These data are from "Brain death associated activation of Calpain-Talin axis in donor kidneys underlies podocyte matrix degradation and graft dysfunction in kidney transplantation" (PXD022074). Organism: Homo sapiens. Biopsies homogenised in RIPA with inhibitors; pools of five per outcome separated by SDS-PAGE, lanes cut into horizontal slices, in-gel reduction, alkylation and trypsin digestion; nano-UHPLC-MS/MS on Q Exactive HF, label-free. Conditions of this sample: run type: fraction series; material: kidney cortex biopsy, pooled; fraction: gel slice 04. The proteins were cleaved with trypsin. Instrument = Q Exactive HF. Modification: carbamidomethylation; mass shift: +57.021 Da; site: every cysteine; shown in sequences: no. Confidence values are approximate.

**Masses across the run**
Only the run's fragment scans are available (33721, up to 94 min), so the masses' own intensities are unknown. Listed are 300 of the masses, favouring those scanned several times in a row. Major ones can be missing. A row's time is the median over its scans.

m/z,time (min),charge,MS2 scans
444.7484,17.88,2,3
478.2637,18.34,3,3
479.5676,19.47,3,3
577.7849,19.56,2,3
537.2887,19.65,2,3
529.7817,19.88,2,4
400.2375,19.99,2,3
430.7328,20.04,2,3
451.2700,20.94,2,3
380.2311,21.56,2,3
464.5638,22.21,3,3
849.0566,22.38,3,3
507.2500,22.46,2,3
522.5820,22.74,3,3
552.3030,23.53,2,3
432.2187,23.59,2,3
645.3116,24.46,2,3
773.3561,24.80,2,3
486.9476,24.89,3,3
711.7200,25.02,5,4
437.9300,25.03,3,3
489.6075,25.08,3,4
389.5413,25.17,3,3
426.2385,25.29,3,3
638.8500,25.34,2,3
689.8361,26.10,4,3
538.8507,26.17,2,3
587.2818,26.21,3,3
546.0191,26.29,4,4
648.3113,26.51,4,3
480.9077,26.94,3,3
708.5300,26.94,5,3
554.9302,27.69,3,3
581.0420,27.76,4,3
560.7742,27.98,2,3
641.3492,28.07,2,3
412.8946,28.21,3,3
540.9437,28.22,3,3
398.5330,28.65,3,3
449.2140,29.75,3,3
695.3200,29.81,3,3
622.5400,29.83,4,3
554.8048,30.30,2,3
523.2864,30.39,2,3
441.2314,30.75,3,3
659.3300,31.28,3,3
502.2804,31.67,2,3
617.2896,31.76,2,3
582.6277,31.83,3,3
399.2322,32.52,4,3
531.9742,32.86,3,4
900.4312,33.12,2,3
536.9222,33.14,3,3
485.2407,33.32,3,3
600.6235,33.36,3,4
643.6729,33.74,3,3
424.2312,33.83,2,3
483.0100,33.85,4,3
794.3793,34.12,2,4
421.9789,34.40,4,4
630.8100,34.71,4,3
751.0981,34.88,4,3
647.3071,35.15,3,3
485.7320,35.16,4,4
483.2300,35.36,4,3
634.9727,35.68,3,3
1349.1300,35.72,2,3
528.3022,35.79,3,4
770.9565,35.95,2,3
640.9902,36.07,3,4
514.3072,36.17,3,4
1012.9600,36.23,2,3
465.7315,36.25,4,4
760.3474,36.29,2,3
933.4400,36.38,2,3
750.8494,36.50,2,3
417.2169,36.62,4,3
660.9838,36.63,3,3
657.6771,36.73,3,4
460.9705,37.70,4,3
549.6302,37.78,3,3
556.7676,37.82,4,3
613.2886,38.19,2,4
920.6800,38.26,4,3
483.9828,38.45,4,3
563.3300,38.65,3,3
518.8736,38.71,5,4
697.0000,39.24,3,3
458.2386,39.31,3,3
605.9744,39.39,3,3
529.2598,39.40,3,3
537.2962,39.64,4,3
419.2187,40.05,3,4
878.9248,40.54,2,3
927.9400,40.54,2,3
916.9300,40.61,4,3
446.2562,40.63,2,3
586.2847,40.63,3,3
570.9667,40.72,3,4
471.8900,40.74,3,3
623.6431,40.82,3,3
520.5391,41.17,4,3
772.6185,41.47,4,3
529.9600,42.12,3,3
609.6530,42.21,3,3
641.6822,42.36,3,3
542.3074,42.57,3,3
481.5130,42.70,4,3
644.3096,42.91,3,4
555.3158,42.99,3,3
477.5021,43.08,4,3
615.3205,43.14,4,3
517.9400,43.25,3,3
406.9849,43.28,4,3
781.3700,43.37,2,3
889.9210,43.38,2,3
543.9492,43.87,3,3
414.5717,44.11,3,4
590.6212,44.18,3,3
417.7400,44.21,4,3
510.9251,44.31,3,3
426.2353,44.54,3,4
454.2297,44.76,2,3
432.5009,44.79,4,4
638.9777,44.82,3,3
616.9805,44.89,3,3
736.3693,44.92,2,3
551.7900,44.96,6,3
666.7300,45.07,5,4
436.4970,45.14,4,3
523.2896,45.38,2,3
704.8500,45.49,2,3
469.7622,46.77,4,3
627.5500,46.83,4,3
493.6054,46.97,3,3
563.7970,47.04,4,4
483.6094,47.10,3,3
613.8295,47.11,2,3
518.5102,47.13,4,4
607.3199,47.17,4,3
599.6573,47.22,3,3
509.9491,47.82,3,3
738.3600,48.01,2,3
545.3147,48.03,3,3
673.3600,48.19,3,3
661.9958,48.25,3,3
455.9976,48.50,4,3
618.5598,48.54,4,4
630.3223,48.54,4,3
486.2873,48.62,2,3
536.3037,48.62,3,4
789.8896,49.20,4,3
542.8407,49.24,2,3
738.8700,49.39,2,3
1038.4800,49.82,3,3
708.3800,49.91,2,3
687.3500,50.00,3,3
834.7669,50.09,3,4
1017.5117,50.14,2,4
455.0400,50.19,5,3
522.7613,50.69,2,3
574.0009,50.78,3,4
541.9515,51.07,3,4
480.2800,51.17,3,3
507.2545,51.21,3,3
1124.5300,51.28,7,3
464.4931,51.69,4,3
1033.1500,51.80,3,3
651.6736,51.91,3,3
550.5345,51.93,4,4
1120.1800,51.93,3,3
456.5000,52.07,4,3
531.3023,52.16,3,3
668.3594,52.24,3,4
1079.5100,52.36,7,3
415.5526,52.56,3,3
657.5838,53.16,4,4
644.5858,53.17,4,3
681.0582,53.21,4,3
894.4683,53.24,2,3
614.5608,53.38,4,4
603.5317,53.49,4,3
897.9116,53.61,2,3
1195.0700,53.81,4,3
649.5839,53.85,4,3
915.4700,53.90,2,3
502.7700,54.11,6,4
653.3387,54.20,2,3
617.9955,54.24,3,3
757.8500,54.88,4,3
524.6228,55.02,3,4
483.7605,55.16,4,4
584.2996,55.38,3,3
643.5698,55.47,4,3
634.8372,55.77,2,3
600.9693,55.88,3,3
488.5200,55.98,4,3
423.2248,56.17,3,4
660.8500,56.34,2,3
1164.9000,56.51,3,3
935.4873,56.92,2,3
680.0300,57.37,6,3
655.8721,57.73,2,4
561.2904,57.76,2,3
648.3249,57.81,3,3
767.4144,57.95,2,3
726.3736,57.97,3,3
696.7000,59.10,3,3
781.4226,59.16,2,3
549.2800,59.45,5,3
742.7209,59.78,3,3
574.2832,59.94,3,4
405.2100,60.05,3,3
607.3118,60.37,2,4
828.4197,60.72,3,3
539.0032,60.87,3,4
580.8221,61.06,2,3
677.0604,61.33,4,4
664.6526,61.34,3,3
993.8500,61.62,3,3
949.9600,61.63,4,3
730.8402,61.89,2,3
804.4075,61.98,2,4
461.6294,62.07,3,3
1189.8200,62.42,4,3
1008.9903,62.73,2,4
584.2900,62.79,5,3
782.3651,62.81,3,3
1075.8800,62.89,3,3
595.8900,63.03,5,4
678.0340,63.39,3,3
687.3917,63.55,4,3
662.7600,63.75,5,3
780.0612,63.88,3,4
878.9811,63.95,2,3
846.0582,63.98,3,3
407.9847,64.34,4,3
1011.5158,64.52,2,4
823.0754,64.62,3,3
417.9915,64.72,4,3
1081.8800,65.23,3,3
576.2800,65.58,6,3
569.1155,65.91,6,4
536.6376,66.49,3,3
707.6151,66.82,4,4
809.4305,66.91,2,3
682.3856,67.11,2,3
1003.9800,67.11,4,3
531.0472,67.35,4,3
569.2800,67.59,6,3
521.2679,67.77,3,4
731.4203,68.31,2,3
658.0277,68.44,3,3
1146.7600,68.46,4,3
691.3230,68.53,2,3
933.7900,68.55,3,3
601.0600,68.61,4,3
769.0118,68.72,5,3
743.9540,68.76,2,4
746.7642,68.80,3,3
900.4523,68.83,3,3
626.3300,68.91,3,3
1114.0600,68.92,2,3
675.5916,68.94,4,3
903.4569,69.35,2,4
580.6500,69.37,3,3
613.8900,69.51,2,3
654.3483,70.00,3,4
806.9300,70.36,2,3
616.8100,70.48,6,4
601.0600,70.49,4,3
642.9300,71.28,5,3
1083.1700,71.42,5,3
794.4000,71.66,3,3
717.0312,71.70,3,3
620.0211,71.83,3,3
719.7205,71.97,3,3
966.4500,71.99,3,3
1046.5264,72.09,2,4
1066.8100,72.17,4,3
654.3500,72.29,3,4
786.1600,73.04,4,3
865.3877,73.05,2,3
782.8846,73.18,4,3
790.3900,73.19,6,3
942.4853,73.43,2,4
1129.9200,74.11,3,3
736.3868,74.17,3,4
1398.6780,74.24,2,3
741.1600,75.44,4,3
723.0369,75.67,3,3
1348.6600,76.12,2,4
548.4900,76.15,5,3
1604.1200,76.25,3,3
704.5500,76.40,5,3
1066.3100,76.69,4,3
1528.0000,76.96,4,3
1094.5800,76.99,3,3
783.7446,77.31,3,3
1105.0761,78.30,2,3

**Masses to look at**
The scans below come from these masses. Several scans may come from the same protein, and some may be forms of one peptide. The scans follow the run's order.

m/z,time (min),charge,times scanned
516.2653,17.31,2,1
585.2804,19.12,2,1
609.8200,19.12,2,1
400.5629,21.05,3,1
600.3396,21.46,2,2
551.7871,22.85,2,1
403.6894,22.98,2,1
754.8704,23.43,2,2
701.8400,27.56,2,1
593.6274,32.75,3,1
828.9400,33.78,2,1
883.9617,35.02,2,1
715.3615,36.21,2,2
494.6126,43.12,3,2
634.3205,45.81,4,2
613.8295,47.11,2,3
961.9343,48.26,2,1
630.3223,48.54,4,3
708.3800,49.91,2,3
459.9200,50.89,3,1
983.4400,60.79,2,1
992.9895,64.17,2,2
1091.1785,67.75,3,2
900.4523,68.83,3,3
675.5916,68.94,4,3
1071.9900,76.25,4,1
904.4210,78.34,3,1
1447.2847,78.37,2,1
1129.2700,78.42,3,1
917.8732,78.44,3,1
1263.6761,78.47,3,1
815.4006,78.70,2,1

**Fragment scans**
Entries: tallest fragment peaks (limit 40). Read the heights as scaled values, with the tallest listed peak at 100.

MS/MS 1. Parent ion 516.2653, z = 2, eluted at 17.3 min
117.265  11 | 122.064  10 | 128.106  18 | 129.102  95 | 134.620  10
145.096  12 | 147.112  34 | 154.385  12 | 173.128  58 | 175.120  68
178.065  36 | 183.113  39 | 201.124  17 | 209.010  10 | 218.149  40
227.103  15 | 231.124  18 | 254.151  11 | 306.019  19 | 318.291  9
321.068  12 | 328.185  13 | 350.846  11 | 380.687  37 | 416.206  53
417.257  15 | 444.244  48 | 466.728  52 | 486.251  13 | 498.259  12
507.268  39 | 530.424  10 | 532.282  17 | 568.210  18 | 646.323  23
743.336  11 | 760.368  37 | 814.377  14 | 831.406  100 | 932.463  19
Plausible peptides:
  VTANNDKNR, secure, 99%
Source protein: Filamin-A (FLNA, P21333)
Ion assignments:
173.128 a2
175.120 y1
183.113 b2-H2O
201.124 b2
254.151 b3-H2O
380.687 y6^2
416.206 y7^2
417.257 y3
466.728 y8^2
532.282 y4
646.323 y5
743.336 y6-NH3
760.368 y6
814.377 y7-NH3
831.406 y7
932.463 y8

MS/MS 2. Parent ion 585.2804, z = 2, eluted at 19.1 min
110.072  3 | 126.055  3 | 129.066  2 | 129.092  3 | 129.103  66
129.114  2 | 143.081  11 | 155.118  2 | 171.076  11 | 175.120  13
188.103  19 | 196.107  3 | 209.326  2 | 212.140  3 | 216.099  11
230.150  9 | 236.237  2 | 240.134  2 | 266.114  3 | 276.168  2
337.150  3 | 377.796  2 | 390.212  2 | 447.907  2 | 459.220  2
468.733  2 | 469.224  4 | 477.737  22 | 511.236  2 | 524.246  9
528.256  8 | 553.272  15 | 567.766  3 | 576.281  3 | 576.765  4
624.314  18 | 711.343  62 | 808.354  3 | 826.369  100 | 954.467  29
Plausible peptides:
  NTKDSAYNTR, secure, 99%
Source protein: Integrin alpha-1 (ITGA1, P56199)
Ion assignments:
129.114 immonium R
175.120 y1
188.103 a2
212.140 internal-TK-H2O
216.099 b2
230.150 internal-TK
276.168 y2
390.212 y3
459.220 b4
468.733 y8-H2O^2
469.224 y8-NH3^2
477.737 y8^2
528.256 y9^2
553.272 y4
576.281 parent-H2O^2
576.765 parent-NH3^2
624.314 y5
711.343 y6
808.354 y7-H2O
826.369 y7
954.467 y8

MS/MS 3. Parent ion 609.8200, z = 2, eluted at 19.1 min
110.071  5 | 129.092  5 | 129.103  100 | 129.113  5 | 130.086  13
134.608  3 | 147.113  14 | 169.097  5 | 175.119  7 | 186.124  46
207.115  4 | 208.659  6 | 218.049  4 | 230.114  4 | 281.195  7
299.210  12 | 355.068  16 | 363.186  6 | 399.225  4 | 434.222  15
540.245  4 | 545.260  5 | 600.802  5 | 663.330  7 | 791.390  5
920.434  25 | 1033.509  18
Plausible peptides:
  GKIEQTQASEK, secure, 99%
Source protein: Laminin subunit alpha-4 (LAMA4, Q16363)
Ion assignments:
129.103 y1-H2O
130.086 y1-NH3
147.113 y1
169.097 b2-NH3
186.124 b2
230.114 internal-QT
281.195 b3-H2O
299.210 b3
363.186 y3
434.222 y4
545.260 y5-NH3
663.330 y6
791.390 y7
920.434 y8
1033.509 y9

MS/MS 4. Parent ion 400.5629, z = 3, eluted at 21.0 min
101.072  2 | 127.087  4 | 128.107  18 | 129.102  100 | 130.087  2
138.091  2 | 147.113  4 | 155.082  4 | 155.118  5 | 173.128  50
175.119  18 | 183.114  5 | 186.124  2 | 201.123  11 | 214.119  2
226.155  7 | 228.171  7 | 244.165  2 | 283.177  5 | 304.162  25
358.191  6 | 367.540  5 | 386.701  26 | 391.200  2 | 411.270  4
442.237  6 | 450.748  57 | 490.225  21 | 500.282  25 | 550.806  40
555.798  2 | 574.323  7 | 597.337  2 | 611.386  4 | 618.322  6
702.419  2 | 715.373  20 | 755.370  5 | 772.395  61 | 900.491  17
Plausible peptides:
  VTVKGPKGEER, secure, 99%
Source protein: Filamin-A (FLNA, P21333)
Ion assignments:
127.087 internal-GP-CO
155.082 internal-GP
173.128 a2
175.119 y1
183.114 b2-H2O
186.124 internal-KG
201.123 b2
226.155 internal-PK
228.171 internal-VK
283.177 internal-KGP
304.162 y2
358.191 y6^2
367.540 y10^3
386.701 y7^2
411.270 internal-KGPK
442.237 y8-NH3^2
450.748 y8^2
490.225 y4
500.282 y9^2
550.806 y10^2
618.322 y5
715.373 y6
755.370 y7-NH3
772.395 y7
900.491 y8

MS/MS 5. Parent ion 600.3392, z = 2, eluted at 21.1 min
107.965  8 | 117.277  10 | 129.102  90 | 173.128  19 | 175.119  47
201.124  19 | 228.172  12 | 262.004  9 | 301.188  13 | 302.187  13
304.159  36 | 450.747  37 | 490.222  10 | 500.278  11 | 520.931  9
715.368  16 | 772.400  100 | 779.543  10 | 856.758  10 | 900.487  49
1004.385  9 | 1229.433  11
Same neutral mass as scan 4, at another charge and at about the same time. The peaks in common include that scan's y1, y2, y4, y6, y7, y8, y8^2 and y9^2.
Plausible peptides:
  VTVKGPKGEER, secure, 99%
Source protein: Filamin-A (FLNA, P21333)
Ion assignments:
173.128 a2
175.119 y1
201.124 b2
228.172 internal-VK
304.159 y2
450.747 y8^2
490.222 y4
500.278 y9^2
715.368 y6
772.400 y7
900.487 y8

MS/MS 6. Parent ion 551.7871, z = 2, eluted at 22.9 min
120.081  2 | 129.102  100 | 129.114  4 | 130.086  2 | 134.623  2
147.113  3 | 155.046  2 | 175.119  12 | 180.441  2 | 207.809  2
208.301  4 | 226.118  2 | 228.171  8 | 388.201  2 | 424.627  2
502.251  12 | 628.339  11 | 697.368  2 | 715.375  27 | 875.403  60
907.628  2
Plausible peptides:
  VKCSGPGLER, secure, 99%
Source protein: Filamin-A (FLNA, P21333)
Ion assignments:
129.114 immonium R
175.119 y1
228.171 b2
388.201 b3
502.251 y9^2
628.339 y6
697.368 y7-H2O
715.375 y7
875.403 y8

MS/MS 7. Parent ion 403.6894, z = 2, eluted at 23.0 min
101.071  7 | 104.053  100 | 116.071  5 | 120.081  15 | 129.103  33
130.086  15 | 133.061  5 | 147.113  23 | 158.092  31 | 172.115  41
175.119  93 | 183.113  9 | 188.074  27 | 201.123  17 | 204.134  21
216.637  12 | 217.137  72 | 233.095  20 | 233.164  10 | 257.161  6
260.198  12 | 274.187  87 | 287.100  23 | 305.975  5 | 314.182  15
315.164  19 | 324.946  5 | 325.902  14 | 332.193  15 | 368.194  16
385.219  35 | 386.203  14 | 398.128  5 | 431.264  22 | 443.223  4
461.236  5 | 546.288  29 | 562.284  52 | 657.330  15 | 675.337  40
Plausible peptides:
  MEDGNIK, secure, 99%
Source protein: Integrin alpha-1 (ITGA1, P56199)
Ion assignments:
104.053 immonium M
129.103 y1-H2O
130.086 y1-NH3
147.113 y1
233.095 a2
260.198 y2
287.100 internal-DGN
431.264 y4
546.288 y5
657.330 y6-H2O
675.337 y6

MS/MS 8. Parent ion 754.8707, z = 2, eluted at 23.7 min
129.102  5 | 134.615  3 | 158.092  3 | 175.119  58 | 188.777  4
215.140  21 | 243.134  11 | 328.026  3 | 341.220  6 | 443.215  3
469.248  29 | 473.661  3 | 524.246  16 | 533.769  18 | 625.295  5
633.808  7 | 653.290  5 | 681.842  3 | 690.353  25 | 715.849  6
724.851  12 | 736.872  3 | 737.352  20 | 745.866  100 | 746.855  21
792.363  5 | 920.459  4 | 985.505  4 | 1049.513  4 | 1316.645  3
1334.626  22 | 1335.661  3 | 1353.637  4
Plausible peptides:
  ELAEEKREGYER, secure, 99%
Source protein: Ferritin light chain (FTL, P02792)
Ion assignments:
158.092 y1-NH3
175.119 y1
215.140 a2
243.134 b2
443.215 b4
469.248 y7^2
524.246 y4
533.769 y8^2
625.295 y10-NH3^2
633.808 y10^2
653.290 y5
681.842 y11-NH3^2
690.353 y11^2
745.866 parent-H2O^2
792.363 y6-NH3
920.459 y7-NH3
985.505 b8
1049.513 y8-NH3
1334.626 b11

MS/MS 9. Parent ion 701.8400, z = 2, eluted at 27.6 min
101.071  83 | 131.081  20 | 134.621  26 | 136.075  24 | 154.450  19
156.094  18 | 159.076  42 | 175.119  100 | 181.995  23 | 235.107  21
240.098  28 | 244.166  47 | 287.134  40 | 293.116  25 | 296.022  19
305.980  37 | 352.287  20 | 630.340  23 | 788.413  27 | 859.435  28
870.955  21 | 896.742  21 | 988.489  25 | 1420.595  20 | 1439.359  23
Plausible peptides:
  SAQQEASADVATPK, probable, 90%
Source protein: Protein ELYS (AHCTF1, Q8WYP5)
Ion assignments:
101.071 immonium Q
131.081 a2
159.076 b2
244.166 y2
287.134 b3
630.340 y6
788.413 y8
859.435 y9
988.489 y10

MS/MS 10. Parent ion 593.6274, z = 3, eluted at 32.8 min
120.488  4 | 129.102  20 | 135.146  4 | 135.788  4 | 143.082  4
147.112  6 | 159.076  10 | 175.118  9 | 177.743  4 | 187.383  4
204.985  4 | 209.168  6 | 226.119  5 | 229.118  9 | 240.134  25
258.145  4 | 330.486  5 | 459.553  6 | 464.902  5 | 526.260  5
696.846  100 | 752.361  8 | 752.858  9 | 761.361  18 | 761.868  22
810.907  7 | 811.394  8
Plausible peptides:
  GTVEPQLEARGDSTYR, probable, 90%
Source protein: Filamin-A (FLNA, P21333)
Ion assignments:
159.076 b2
175.118 y1
226.119 internal-PQ
229.118 internal-VE
240.134 b3-H2O
258.145 b3
526.260 y4
696.846 y12^2
752.361 y13-H2O^2
752.858 y13-NH3^2
761.361 y13^2
761.868 y13^2 M+1
810.907 y14^2

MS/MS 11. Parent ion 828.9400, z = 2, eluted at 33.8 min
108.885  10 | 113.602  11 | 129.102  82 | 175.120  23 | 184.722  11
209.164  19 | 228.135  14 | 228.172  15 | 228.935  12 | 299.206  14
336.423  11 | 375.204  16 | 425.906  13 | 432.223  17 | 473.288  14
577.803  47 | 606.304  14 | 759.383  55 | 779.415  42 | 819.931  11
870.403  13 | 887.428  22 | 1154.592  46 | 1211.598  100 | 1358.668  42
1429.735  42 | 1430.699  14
Plausible peptides:
  VKAFGPGLQGGSAGSPAR, probable, 90%
Source protein: Filamin-A (FLNA, P21333)
Ion assignments:
175.120 y1
228.172 b2
299.206 b3
577.803 y13^2
606.304 y14^2
759.383 y9
779.415 y17^2
819.931 parent-H2O^2
870.403 y10-NH3
887.428 y10
1154.592 y13
1211.598 y14
1358.668 y15
1429.735 y16

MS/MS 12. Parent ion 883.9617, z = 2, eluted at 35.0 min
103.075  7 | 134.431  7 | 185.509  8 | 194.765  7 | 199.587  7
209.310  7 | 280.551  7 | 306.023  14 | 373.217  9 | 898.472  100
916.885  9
Plausible peptides:
  GLSQNQQIPQNSVTPR, uncertain, 60%
Source protein: Protein ELYS (AHCTF1, Q8WYP5), if the peptide is right
Ion assignments:
373.217 y3
898.472 y8

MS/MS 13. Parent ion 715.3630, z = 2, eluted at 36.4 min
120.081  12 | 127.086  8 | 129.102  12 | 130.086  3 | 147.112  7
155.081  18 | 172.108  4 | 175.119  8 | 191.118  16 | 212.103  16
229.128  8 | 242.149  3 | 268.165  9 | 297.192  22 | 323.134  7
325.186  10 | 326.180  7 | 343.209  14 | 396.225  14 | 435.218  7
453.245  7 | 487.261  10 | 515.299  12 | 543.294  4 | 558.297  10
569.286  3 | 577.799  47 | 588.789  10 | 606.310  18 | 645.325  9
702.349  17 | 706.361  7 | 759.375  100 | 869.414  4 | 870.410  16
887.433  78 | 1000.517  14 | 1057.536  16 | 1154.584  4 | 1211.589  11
Against scan 11, the neutral mass is about 227.15 Da lighter. The peaks in common include that scan's y1, y9, y10, y13, y13^2 and y14^2.
Plausible peptides:
  AFGPGLQGGSAGSPAR, secure, 99%
Source protein: Filamin-A (FLNA, P21333)
Ion assignments:
120.081 immonium F
127.086 internal-GP-CO
155.081 internal-GP
175.119 y1
191.118 a2
212.103 internal-GPG
229.128 y2-NH3
242.149 internal-LQ
268.165 internal-PGL
325.186 internal-GPGL
326.180 y3-NH3
343.209 y3
396.225 internal-PGLQ
435.218 y10-H2O^2
453.245 internal-PGLQG
487.261 y5
515.299 a6
543.294 b6
558.297 y6
569.286 y13-NH3^2
577.799 y13^2
606.310 y14^2
645.325 y7
702.349 y8
706.361 parent-H2O^2
759.375 y9
869.414 y10-H2O
870.410 y10-NH3
887.433 y10
1000.517 y11
1057.536 y12
1154.584 y13

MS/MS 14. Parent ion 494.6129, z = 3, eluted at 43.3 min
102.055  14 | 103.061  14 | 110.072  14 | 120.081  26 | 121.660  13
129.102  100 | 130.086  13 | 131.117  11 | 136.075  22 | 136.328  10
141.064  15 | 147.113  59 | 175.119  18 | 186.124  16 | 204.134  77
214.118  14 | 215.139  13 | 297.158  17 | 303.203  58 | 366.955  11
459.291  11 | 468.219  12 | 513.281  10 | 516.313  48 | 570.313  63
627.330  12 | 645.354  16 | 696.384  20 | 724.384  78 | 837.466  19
Plausible peptides:
  VRAWGPGLEGGVVGK, secure, 99%
Source protein: Filamin-A (FLNA, P21333)
Ion assignments:
102.055 immonium E
120.081 b2-NH3^2
129.102 y1-H2O
130.086 y1-NH3
147.113 y1
186.124 y2-H2O
204.134 y2
214.118 internal-GGV
303.203 y3
459.291 y5
516.313 y6
570.313 b5
645.354 y7
724.384 b7
837.466 b8

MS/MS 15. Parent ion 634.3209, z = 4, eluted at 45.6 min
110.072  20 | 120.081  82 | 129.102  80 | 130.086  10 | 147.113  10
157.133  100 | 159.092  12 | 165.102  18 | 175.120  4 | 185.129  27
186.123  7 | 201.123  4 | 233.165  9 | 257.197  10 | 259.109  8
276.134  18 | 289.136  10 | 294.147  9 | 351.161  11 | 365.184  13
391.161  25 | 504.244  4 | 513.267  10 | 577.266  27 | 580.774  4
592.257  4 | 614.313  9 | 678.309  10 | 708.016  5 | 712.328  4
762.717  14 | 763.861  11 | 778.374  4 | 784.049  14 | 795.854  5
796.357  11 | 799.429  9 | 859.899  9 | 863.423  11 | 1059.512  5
Plausible peptides:
  ALFQDIKKPAEDEWGKTPDAM[Oxidation]K, probable, 90%
Source protein: Ferritin light chain (FTL, P02792)
Ion assignments:
120.081 immonium F
129.102 y1-H2O
130.086 y1-NH3
147.113 y1
157.133 a2
159.092 immonium W
185.129 b2
186.123 internal-GK
257.197 internal-KK
276.134 y2-H2O
289.136 y5^2
294.147 y2
365.184 y3
391.161 internal-FQD
504.244 internal-LFQD
513.267 y5-CH4SO
577.266 y5
580.774 y10-H2O^2
614.313 y6-CH4SO
678.309 y6
763.861 y14-CH4SO^2
784.049 y20^3
795.854 y14^2
799.429 b7-NH3
859.899 y15^2
863.423 y8

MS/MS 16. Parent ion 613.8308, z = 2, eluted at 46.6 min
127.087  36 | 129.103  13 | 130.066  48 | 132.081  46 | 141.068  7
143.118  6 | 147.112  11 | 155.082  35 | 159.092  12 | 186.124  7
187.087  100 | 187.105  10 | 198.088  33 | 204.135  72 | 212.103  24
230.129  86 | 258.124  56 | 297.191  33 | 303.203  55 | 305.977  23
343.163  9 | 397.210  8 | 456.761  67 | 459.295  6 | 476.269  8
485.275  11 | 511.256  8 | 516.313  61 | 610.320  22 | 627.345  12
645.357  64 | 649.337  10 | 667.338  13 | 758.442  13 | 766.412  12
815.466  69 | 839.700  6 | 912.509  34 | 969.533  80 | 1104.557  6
Relative to scan 14, this peptide measures about 255.17 Da lighter. The peaks in common include that scan's y1, y2, y3, y5, y6 and y7.
Plausible peptides:
  AWGPGLEGGVVGK, secure, 99%
Source protein: Filamin-A (FLNA, P21333)
Ion assignments:
127.087 internal-GP-CO
129.103 y1-H2O
147.112 y1
155.082 internal-GP
159.092 immonium W
186.124 y2-H2O
187.105 y2-NH3
204.135 y2
212.103 internal-GPG
230.129 a2
258.124 b2
303.203 y3
343.163 internal-EGGV
397.210 internal-PGLE
456.761 y10^2
459.295 y5
476.269 y11-H2O^2
485.275 y11^2
511.256 internal-PGLEGG
516.313 y6
627.345 y7-H2O
645.357 y7
758.442 y8
815.466 y9
912.509 y10
969.533 y11

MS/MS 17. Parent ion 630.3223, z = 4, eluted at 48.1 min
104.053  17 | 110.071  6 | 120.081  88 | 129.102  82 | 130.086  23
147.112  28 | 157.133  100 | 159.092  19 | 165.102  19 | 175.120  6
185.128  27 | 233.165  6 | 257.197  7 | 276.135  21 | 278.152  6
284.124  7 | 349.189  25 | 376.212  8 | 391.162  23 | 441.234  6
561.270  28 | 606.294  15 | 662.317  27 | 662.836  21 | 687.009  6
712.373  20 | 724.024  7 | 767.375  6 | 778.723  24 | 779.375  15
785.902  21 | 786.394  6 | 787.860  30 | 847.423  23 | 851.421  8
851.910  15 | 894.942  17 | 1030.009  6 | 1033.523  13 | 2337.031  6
Compared with scan 15, the neutral mass is about 15.99 Da lighter. Recurring here: scan 15's b2 and y1. Moved by the same mass: scan 15's y2 to 278.152, y3 to 349.189, y5 to 561.270, y6 to 662.317, y8 to 847.423.
Plausible peptides:
  ALFQDIKKPAEDEWGKTPDAMK, secure, 99%
Source protein: Ferritin light chain (FTL, P02792)
Ion assignments:
104.053 immonium M
120.081 immonium F
129.102 y1-H2O
130.086 y1-NH3
147.112 y1
157.133 a2
159.092 immonium W
185.128 b2
257.197 internal-KK
276.135 internal-FQ
278.152 y2
284.124 internal-PDA
349.189 y3
391.162 internal-FQD
561.270 y5
662.317 y6
687.009 y18^3
724.024 b19^3
778.723 y20^3
787.860 y14^2
847.423 y8
851.910 y15^2
1030.009 y18^2
1033.523 y9

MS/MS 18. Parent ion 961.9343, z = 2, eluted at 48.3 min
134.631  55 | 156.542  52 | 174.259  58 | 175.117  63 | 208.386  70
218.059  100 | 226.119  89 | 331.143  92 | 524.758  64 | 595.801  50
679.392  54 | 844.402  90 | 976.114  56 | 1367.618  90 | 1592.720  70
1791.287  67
Plausible peptides:
  CGLPQTYCVSGPNQWR, probable, 90%
Source protein: Dysferlin (DYSF, O75923)
Ion assignments:
175.117 y1
218.059 b2
226.119 internal-PQ
331.143 b3
844.402 y7
1367.618 y11
1592.720 y13

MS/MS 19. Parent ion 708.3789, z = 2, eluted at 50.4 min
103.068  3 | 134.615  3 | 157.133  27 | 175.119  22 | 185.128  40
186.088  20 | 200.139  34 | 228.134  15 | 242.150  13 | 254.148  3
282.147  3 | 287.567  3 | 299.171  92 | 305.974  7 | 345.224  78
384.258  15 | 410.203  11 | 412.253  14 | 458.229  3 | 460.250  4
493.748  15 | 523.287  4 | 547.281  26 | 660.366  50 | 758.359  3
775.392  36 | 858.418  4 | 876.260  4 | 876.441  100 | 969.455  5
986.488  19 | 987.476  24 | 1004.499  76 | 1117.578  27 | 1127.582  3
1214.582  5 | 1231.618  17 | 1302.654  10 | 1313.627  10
Plausible peptides:
  IANLQTDLSDGLR, secure, 99%
Source protein: Filamin-A (FLNA, P21333)
Ion assignments:
157.133 a2
175.119 y1
185.128 b2
186.088 internal-AN
200.139 internal-NL-CO
228.134 internal-NL
242.150 internal-LQ
282.147 b3-NH3
299.171 b3
345.224 y3
384.258 a4
412.253 b4
460.250 y4
493.748 y9-H2O^2
523.287 b5-NH3
547.281 y5
660.366 y6
758.359 y7-NH3
775.392 y7
876.441 y8
986.488 y9-H2O
987.476 y9-NH3
1004.499 y9
1117.578 y10
1231.618 y11
1302.654 y12

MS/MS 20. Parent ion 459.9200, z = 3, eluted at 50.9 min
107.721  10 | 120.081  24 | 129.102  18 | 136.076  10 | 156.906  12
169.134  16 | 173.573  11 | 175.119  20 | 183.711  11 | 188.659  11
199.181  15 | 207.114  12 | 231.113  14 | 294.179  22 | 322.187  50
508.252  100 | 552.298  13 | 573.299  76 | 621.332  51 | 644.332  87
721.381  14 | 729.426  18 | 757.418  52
Plausible peptides:
  SLRTDALLGEFR, secure, 99%
Source protein: Dysferlin (DYSF, O75923)
Ion assignments:
120.081 immonium F
175.119 y1
322.187 y2
508.252 y4
573.299 b5
621.332 y5
644.332 b6
729.426 a7
757.418 b7

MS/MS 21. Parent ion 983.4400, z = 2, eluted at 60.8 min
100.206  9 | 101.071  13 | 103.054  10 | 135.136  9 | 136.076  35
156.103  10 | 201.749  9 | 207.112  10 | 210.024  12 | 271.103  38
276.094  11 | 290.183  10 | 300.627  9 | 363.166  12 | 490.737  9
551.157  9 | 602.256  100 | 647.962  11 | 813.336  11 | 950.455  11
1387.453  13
Plausible peptides:
  YAQGVNEDEIMLPSFHD with an M+1 precursor, uncertain, 55%
Source protein: Lymphocyte antigen 75 (LY75, O60449), if the peptide is right
Ion assignments:
101.071 immonium Q
136.076 immonium Y
207.112 a2
271.103 y2
363.166 b3
602.256 y5

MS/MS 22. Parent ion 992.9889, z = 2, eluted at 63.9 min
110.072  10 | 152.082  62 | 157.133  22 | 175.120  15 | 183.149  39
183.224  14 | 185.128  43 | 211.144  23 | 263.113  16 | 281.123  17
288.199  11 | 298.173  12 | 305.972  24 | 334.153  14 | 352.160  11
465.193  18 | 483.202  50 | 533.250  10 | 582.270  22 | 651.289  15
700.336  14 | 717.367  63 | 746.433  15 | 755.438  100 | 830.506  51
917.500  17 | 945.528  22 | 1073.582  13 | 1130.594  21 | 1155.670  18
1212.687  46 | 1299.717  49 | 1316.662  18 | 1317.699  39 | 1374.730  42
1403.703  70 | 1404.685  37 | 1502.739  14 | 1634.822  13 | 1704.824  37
Plausible peptides:
  [Acetyl]-HTAMVSWGGVSIPNSPFR, favoured, 65%
Source protein: Filamin-A (FLNA, P21333), if the peptide is right
Ion assignments:
110.072 immonium H
152.082 a1
175.120 y1
183.149 internal-IP-CO
211.144 internal-IP
263.113 b2-H2O
281.123 b2
298.173 internal-SIP
334.153 b3-H2O
352.160 b3
465.193 b4-H2O
483.202 b4
582.270 b5
651.289 b6-H2O
700.336 y6-NH3
717.367 y6
917.500 y8
1073.582 y10
1130.594 y11
1316.662 y12
1403.703 y13
1704.824 y16

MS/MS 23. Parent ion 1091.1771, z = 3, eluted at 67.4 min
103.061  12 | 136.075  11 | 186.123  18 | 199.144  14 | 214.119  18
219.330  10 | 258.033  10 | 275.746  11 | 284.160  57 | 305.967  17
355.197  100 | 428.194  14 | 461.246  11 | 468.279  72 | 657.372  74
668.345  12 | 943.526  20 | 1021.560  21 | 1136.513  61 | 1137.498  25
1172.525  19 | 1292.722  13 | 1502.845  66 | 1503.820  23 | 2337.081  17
Plausible peptides:
  [Acetyl]-ALGALVDSCAPGLCPDWDSWDASKPVTNAR, uncertain, 40%
Source protein: Filamin-A (FLNA, P21333), if the peptide is right
Ion assignments:
199.144 a2
284.160 b3
355.197 b4
428.194 internal-PGLC
461.246 y4
468.279 b5
657.372 y6
943.526 y9
1136.513 y20^2

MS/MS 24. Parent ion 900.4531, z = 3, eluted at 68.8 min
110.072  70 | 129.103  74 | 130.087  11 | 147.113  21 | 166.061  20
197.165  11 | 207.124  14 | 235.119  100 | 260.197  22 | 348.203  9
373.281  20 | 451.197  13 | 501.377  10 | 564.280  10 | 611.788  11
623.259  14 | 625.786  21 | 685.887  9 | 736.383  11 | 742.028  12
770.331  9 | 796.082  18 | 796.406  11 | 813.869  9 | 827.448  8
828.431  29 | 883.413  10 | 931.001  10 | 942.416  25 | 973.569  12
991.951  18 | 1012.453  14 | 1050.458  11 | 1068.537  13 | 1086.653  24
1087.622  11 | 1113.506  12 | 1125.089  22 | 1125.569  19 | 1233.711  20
Plausible peptides:
  TDPHLCDFLETHFLDEEVKLIK, secure, 99%
Source protein: Ferritin light chain (FTL, P02792)
Ion assignments:
110.072 immonium H
129.103 y1-H2O
130.087 y1-NH3
147.113 y1
260.197 y2
348.203 internal-PHL
373.281 y3
451.197 b4
501.377 y4
564.280 b5
623.259 internal-PHLCD
685.887 y11^2
770.331 internal-PHLCDF
796.082 y19^3
828.431 y20^3
931.001 y15^2
973.569 y8
1050.458 b17^2
1068.537 y17^2
1086.653 y9
1125.089 y18^2
1233.711 y10

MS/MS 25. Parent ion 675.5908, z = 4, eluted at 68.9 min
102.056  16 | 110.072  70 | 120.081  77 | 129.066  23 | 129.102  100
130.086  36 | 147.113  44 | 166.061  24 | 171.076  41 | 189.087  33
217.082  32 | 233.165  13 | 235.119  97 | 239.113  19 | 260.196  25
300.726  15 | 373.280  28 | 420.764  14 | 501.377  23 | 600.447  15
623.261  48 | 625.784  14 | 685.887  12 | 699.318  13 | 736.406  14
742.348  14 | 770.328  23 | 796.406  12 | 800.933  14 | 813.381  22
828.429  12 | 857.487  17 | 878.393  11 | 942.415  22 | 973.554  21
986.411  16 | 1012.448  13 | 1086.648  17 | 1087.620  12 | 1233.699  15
The same neutral mass as scan 24, in a different charge state and at about the same time. Recurring here: scan 24's y2, y3, y4, y8, y9, y10, y11^2 and y20^3.
Plausible peptides:
  TDPHLCDFLETHFLDEEVKLIK, secure, 99%
Source protein: Ferritin light chain (FTL, P02792)
Ion assignments:
102.056 immonium E
110.072 immonium H
120.081 immonium F
129.102 y1-H2O
130.086 y1-NH3
147.113 y1
189.087 a2
217.082 b2
235.119 internal-PH
239.113 internal-TH
260.196 y2
300.726 y5^2
373.280 y3
420.764 y7-H2O^2
501.377 y4
600.447 y5
623.261 internal-PHLCD
685.887 y11^2
736.406 y12^2
770.328 internal-PHLCDF
800.933 y13^2
828.429 y20^3
857.487 y14^2
973.554 y8
986.411 b8
1086.648 y9
1233.699 y10

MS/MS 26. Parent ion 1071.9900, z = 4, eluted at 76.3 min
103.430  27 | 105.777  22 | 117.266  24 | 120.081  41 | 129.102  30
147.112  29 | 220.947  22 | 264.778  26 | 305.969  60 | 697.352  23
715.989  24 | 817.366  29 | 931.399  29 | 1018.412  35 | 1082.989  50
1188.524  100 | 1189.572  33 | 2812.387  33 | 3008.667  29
Plausible peptides:
  CGSYLEKDFDTLKVYDTQ[Deamidated]LENVEAFEGLSDFCNTFK with an M+1 precursor, outside chance, 35%
  CGSYLEKDFDTLKVYDTQLENVEAFEGLSDFCNTFK with an M+2 precursor, outside chance, 15%
  CGSYLEKDFDTLKVYDTQLEN[Deamidated]VEAFEGLSDFCNTFK with an M+1 precursor, outside chance, 10%
The extra dalton could be deamidation or an isotope peak.
Source protein: Dysferlin (DYSF, O75923), if the peptide is right
Ion assignments, assuming the first:
120.081 immonium F
129.102 y1-H2O
147.112 y1
931.399 y7
1018.412 y8
1082.989 b18^2
1188.524 y10

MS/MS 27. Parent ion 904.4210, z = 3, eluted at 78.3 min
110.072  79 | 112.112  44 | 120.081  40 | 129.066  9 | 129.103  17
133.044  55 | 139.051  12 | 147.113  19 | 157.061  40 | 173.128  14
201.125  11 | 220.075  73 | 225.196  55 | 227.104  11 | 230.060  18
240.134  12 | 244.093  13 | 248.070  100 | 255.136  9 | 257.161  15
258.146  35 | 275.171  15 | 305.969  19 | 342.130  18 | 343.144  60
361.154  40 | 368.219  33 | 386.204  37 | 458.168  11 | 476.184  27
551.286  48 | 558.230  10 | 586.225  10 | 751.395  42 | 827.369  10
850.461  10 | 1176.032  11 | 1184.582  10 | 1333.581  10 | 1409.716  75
Plausible peptides:
  CSLDQLDDAFHPEWFVSLFEQK, probable, 90%
Source protein: Dysferlin (DYSF, O75923)
Ion assignments:
110.072 immonium H
120.081 immonium F
129.103 y1-H2O
133.044 a1
147.113 y1
173.128 internal-SL-CO
201.125 internal-SL
220.075 a2
227.104 internal-PE
230.060 b2-H2O
244.093 internal-DQ
248.070 b2
257.161 y2-H2O
258.146 y2-NH3
275.171 y2
343.144 b3-H2O
361.154 b3
386.204 y3-H2O
458.168 b4-H2O
476.184 b4
551.286 y4
586.225 b5-H2O
751.395 y6
850.461 y7
1176.032 y19^2
1409.716 y11

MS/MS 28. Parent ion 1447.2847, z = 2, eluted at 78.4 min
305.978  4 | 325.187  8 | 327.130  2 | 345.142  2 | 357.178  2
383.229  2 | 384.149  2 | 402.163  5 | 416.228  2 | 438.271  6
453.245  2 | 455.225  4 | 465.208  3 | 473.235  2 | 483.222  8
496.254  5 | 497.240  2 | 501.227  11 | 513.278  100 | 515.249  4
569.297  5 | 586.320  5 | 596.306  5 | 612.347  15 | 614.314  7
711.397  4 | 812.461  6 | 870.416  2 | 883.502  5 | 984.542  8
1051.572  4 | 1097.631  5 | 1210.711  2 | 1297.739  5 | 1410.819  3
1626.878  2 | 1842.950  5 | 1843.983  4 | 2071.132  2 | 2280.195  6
Plausible peptides:
  VGSAADIPINISETDLSLLTATVVPPSGR, secure, 99%
Source protein: Filamin-A (FLNA, P21333)
Ion assignments:
325.187 internal-PIN
345.142 internal-SAAD
416.228 y4
438.271 internal-IPIN
473.235 a6
483.222 b6-H2O
496.254 y5-NH3
501.227 b6
513.278 y5
586.320 a7
596.306 b7-H2O
612.347 y6
614.314 b7
812.461 y8
883.502 y9
984.542 y10
1051.572 b11
1097.631 y11
1210.711 y12
1297.739 y13
1410.819 y14
1626.878 y16
1842.950 y18

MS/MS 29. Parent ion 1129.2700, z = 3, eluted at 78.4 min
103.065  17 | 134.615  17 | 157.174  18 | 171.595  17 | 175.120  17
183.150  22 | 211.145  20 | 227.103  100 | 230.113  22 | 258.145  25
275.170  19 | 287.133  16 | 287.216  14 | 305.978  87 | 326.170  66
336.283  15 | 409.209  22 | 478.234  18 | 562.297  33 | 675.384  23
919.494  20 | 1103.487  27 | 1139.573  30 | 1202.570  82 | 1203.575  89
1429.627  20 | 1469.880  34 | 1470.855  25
Plausible peptides:
  LGM[Oxidation]APFHFWVPEVTQGTPLTSGLLLLTWQK with an M+2 precursor, uncertain, 40%
  LGMAP[Oxidation]FHFWVPEVTQGTPLTSGLLLLTWQK with an M+2 precursor, outside chance, 15%
These differ only in where the modification sits.
Source protein: NADH-ubiquinone oxidoreductase chain 2 (MT-ND2, P03891), if the peptide is right
Ion assignments, assuming the first:
258.145 y2-NH3
275.170 y2
287.133 internal-TQG
326.170 internal-VPE
562.297 y4
675.384 y5
1202.570 b10
1203.575 b10 M+1
1469.880 y13

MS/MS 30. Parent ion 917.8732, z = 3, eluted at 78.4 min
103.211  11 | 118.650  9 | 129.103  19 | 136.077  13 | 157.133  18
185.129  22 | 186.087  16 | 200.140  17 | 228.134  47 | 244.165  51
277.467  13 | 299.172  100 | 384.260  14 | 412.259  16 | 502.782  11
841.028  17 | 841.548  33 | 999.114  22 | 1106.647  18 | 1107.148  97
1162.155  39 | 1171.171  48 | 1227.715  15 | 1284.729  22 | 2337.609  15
Relative to scan 19, the neutral mass is about 1335.85 Da heavier. The peaks in common include scan 19's b2, b3 and b4.
Plausible peptides:
  IANLQTDLSDGLRLIALLEVLSQKK, uncertain, 60%
Source protein: Filamin-A (FLNA, P21333), if the peptide is right
Ion assignments:
129.103 y1-H2O
157.133 a2
185.129 b2
299.172 b3
384.260 a4
412.259 b4
1106.647 y20^2
1162.155 y21-NH3^2

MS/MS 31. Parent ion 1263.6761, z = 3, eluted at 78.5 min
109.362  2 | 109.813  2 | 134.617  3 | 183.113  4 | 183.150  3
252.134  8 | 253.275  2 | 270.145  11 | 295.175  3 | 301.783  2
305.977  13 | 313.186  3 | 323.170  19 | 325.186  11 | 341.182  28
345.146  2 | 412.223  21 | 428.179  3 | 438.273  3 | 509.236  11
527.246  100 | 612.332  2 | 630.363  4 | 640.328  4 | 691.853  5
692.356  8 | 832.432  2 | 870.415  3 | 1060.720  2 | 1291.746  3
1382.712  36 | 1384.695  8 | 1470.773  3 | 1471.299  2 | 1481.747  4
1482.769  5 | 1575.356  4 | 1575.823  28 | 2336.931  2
Plausible peptides:
  [Delta:H(2)C(2)]-VGSAADIPINISETDLSLLTATVVPPSGREEPCLLK, uncertain, 40%
Source protein: Filamin-A (FLNA, P21333), if the peptide is right
Ion assignments:
183.113 b2
252.134 b3-H2O
270.145 b3
313.186 a4
323.170 b4-H2O
325.186 internal-PIN
341.182 b4
412.223 b5
438.273 internal-IPIN
509.236 b6-H2O
527.246 b6
612.332 a7
630.363 y5
640.328 b7
691.853 y12^2
1382.712 y12
1575.356 y29^2

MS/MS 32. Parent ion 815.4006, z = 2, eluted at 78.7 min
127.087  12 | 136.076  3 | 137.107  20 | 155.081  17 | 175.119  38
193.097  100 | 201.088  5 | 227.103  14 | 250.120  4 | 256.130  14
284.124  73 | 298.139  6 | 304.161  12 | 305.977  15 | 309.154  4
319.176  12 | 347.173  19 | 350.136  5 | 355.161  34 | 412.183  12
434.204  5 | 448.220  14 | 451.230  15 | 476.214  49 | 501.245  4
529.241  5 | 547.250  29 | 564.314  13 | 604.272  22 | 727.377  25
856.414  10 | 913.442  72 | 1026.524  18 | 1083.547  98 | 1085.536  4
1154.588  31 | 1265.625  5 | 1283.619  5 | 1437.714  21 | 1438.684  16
Plausible peptides: not identified

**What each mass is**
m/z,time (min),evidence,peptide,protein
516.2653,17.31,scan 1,VTANNDKNR,FLNA
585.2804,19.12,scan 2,NTKDSAYNTR,ITGA1
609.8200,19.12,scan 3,GKIEQTQASEK,LAMA4
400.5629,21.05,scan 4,VTVKGPKGEER,FLNA
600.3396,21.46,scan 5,VTVKGPKGEER,FLNA
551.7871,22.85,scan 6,VKCSGPGLER,FLNA
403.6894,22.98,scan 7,MEDGNIK,ITGA1
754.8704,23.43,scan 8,ELAEEKREGYER,FTL
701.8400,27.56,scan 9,SAQQEASADVATPK,AHCTF1
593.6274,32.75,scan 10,GTVEPQLEARGDSTYR,FLNA
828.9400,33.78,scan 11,VKAFGPGLQGGSAGSPAR,FLNA
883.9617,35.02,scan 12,GLSQNQQIPQNSVTPR (uncertain),"AHCTF1, if the peptide is right"
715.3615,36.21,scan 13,AFGPGLQGGSAGSPAR,FLNA
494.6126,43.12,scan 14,VRAWGPGLEGGVVGK,FLNA
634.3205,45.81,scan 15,ALFQDIKKPAEDEWGKTPDAM[Oxidation]K,FTL
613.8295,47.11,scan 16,AWGPGLEGGVVGK,FLNA
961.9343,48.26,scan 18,CGLPQTYCVSGPNQWR,DYSF
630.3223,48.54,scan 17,ALFQDIKKPAEDEWGKTPDAMK,FTL
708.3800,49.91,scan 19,IANLQTDLSDGLR,FLNA
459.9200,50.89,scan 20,SLRTDALLGEFR,DYSF
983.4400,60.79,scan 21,YAQGVNEDEIMLPSFHD with an M+1 precursor (uncertain),"LY75, if the peptide is right"
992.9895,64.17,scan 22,[Acetyl]-HTAMVSWGGVSIPNSPFR (uncertain),"FLNA, if the peptide is right"
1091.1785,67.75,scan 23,[Acetyl]-ALGALVDSCAPGLCPDWDSWDASKPVTNAR (only a guess),"FLNA, if the peptide is right"
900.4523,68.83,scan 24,TDPHLCDFLETHFLDEEVKLIK,FTL
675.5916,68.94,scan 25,TDPHLCDFLETHFLDEEVKLIK,FTL
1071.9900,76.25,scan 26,CGSYLEKDFDTLKVYDTQ[Deamidated]LENVEAFEGLSDFCNTFK with an M+1 precursor (only a guess),"DYSF, if the peptide is right"
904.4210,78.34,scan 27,CSLDQLDDAFHPEWFVSLFEQK,DYSF
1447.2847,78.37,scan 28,VGSAADIPINISETDLSLLTATVVPPSGR,FLNA
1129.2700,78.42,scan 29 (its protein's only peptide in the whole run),LGM[Oxidation]APFHFWVPEVTQGTPLTSGLLLLTWQK with an M+2 precursor (only a guess),"MT-ND2, if the peptide is right (rests on one peptide)"
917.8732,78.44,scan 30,IANLQTDLSDGLRLIALLEVLSQKK (uncertain),"FLNA, if the peptide is right"
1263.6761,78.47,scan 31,[Delta:H(2)C(2)]-VGSAADIPINISETDLSLLTATVVPPSGREEPCLLK (only a guess),"FLNA, if the peptide is right"
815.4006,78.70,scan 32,unknown,-

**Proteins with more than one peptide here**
- Scans 1, 4, 5, 6, 10, 11, 13, 14, 16, 19 and 28: 10 peptides of Filamin-A (FLNA, P21333). These scans cover residues 64-76, 332-340, 428-443, 517-527, 579-593, 1070-1087, 1163-1172 and 1965-1993 of its 2647 residues. Scans 22, 23, 30 and 31 may belong here too.
- Scans 2 and 7: 2 peptides of Integrin alpha-1 (ITGA1, P56199). These scans cover residues 470-476 and 847-856 of its 1179 residues.
- Scans 8, 15, 17, 24 and 25: 3 peptides of Ferritin light chain (FTL, P02792). These scans cover residues 54-65, 77-98 and 122-143 of its 175 residues.
- Scans 18, 20 and 27: 3 peptides of Dysferlin (DYSF, O75923). These scans cover residues 291-302, 1678-1693 and 1942-1963 of its 2080 residues. Scan 26 may belong here too.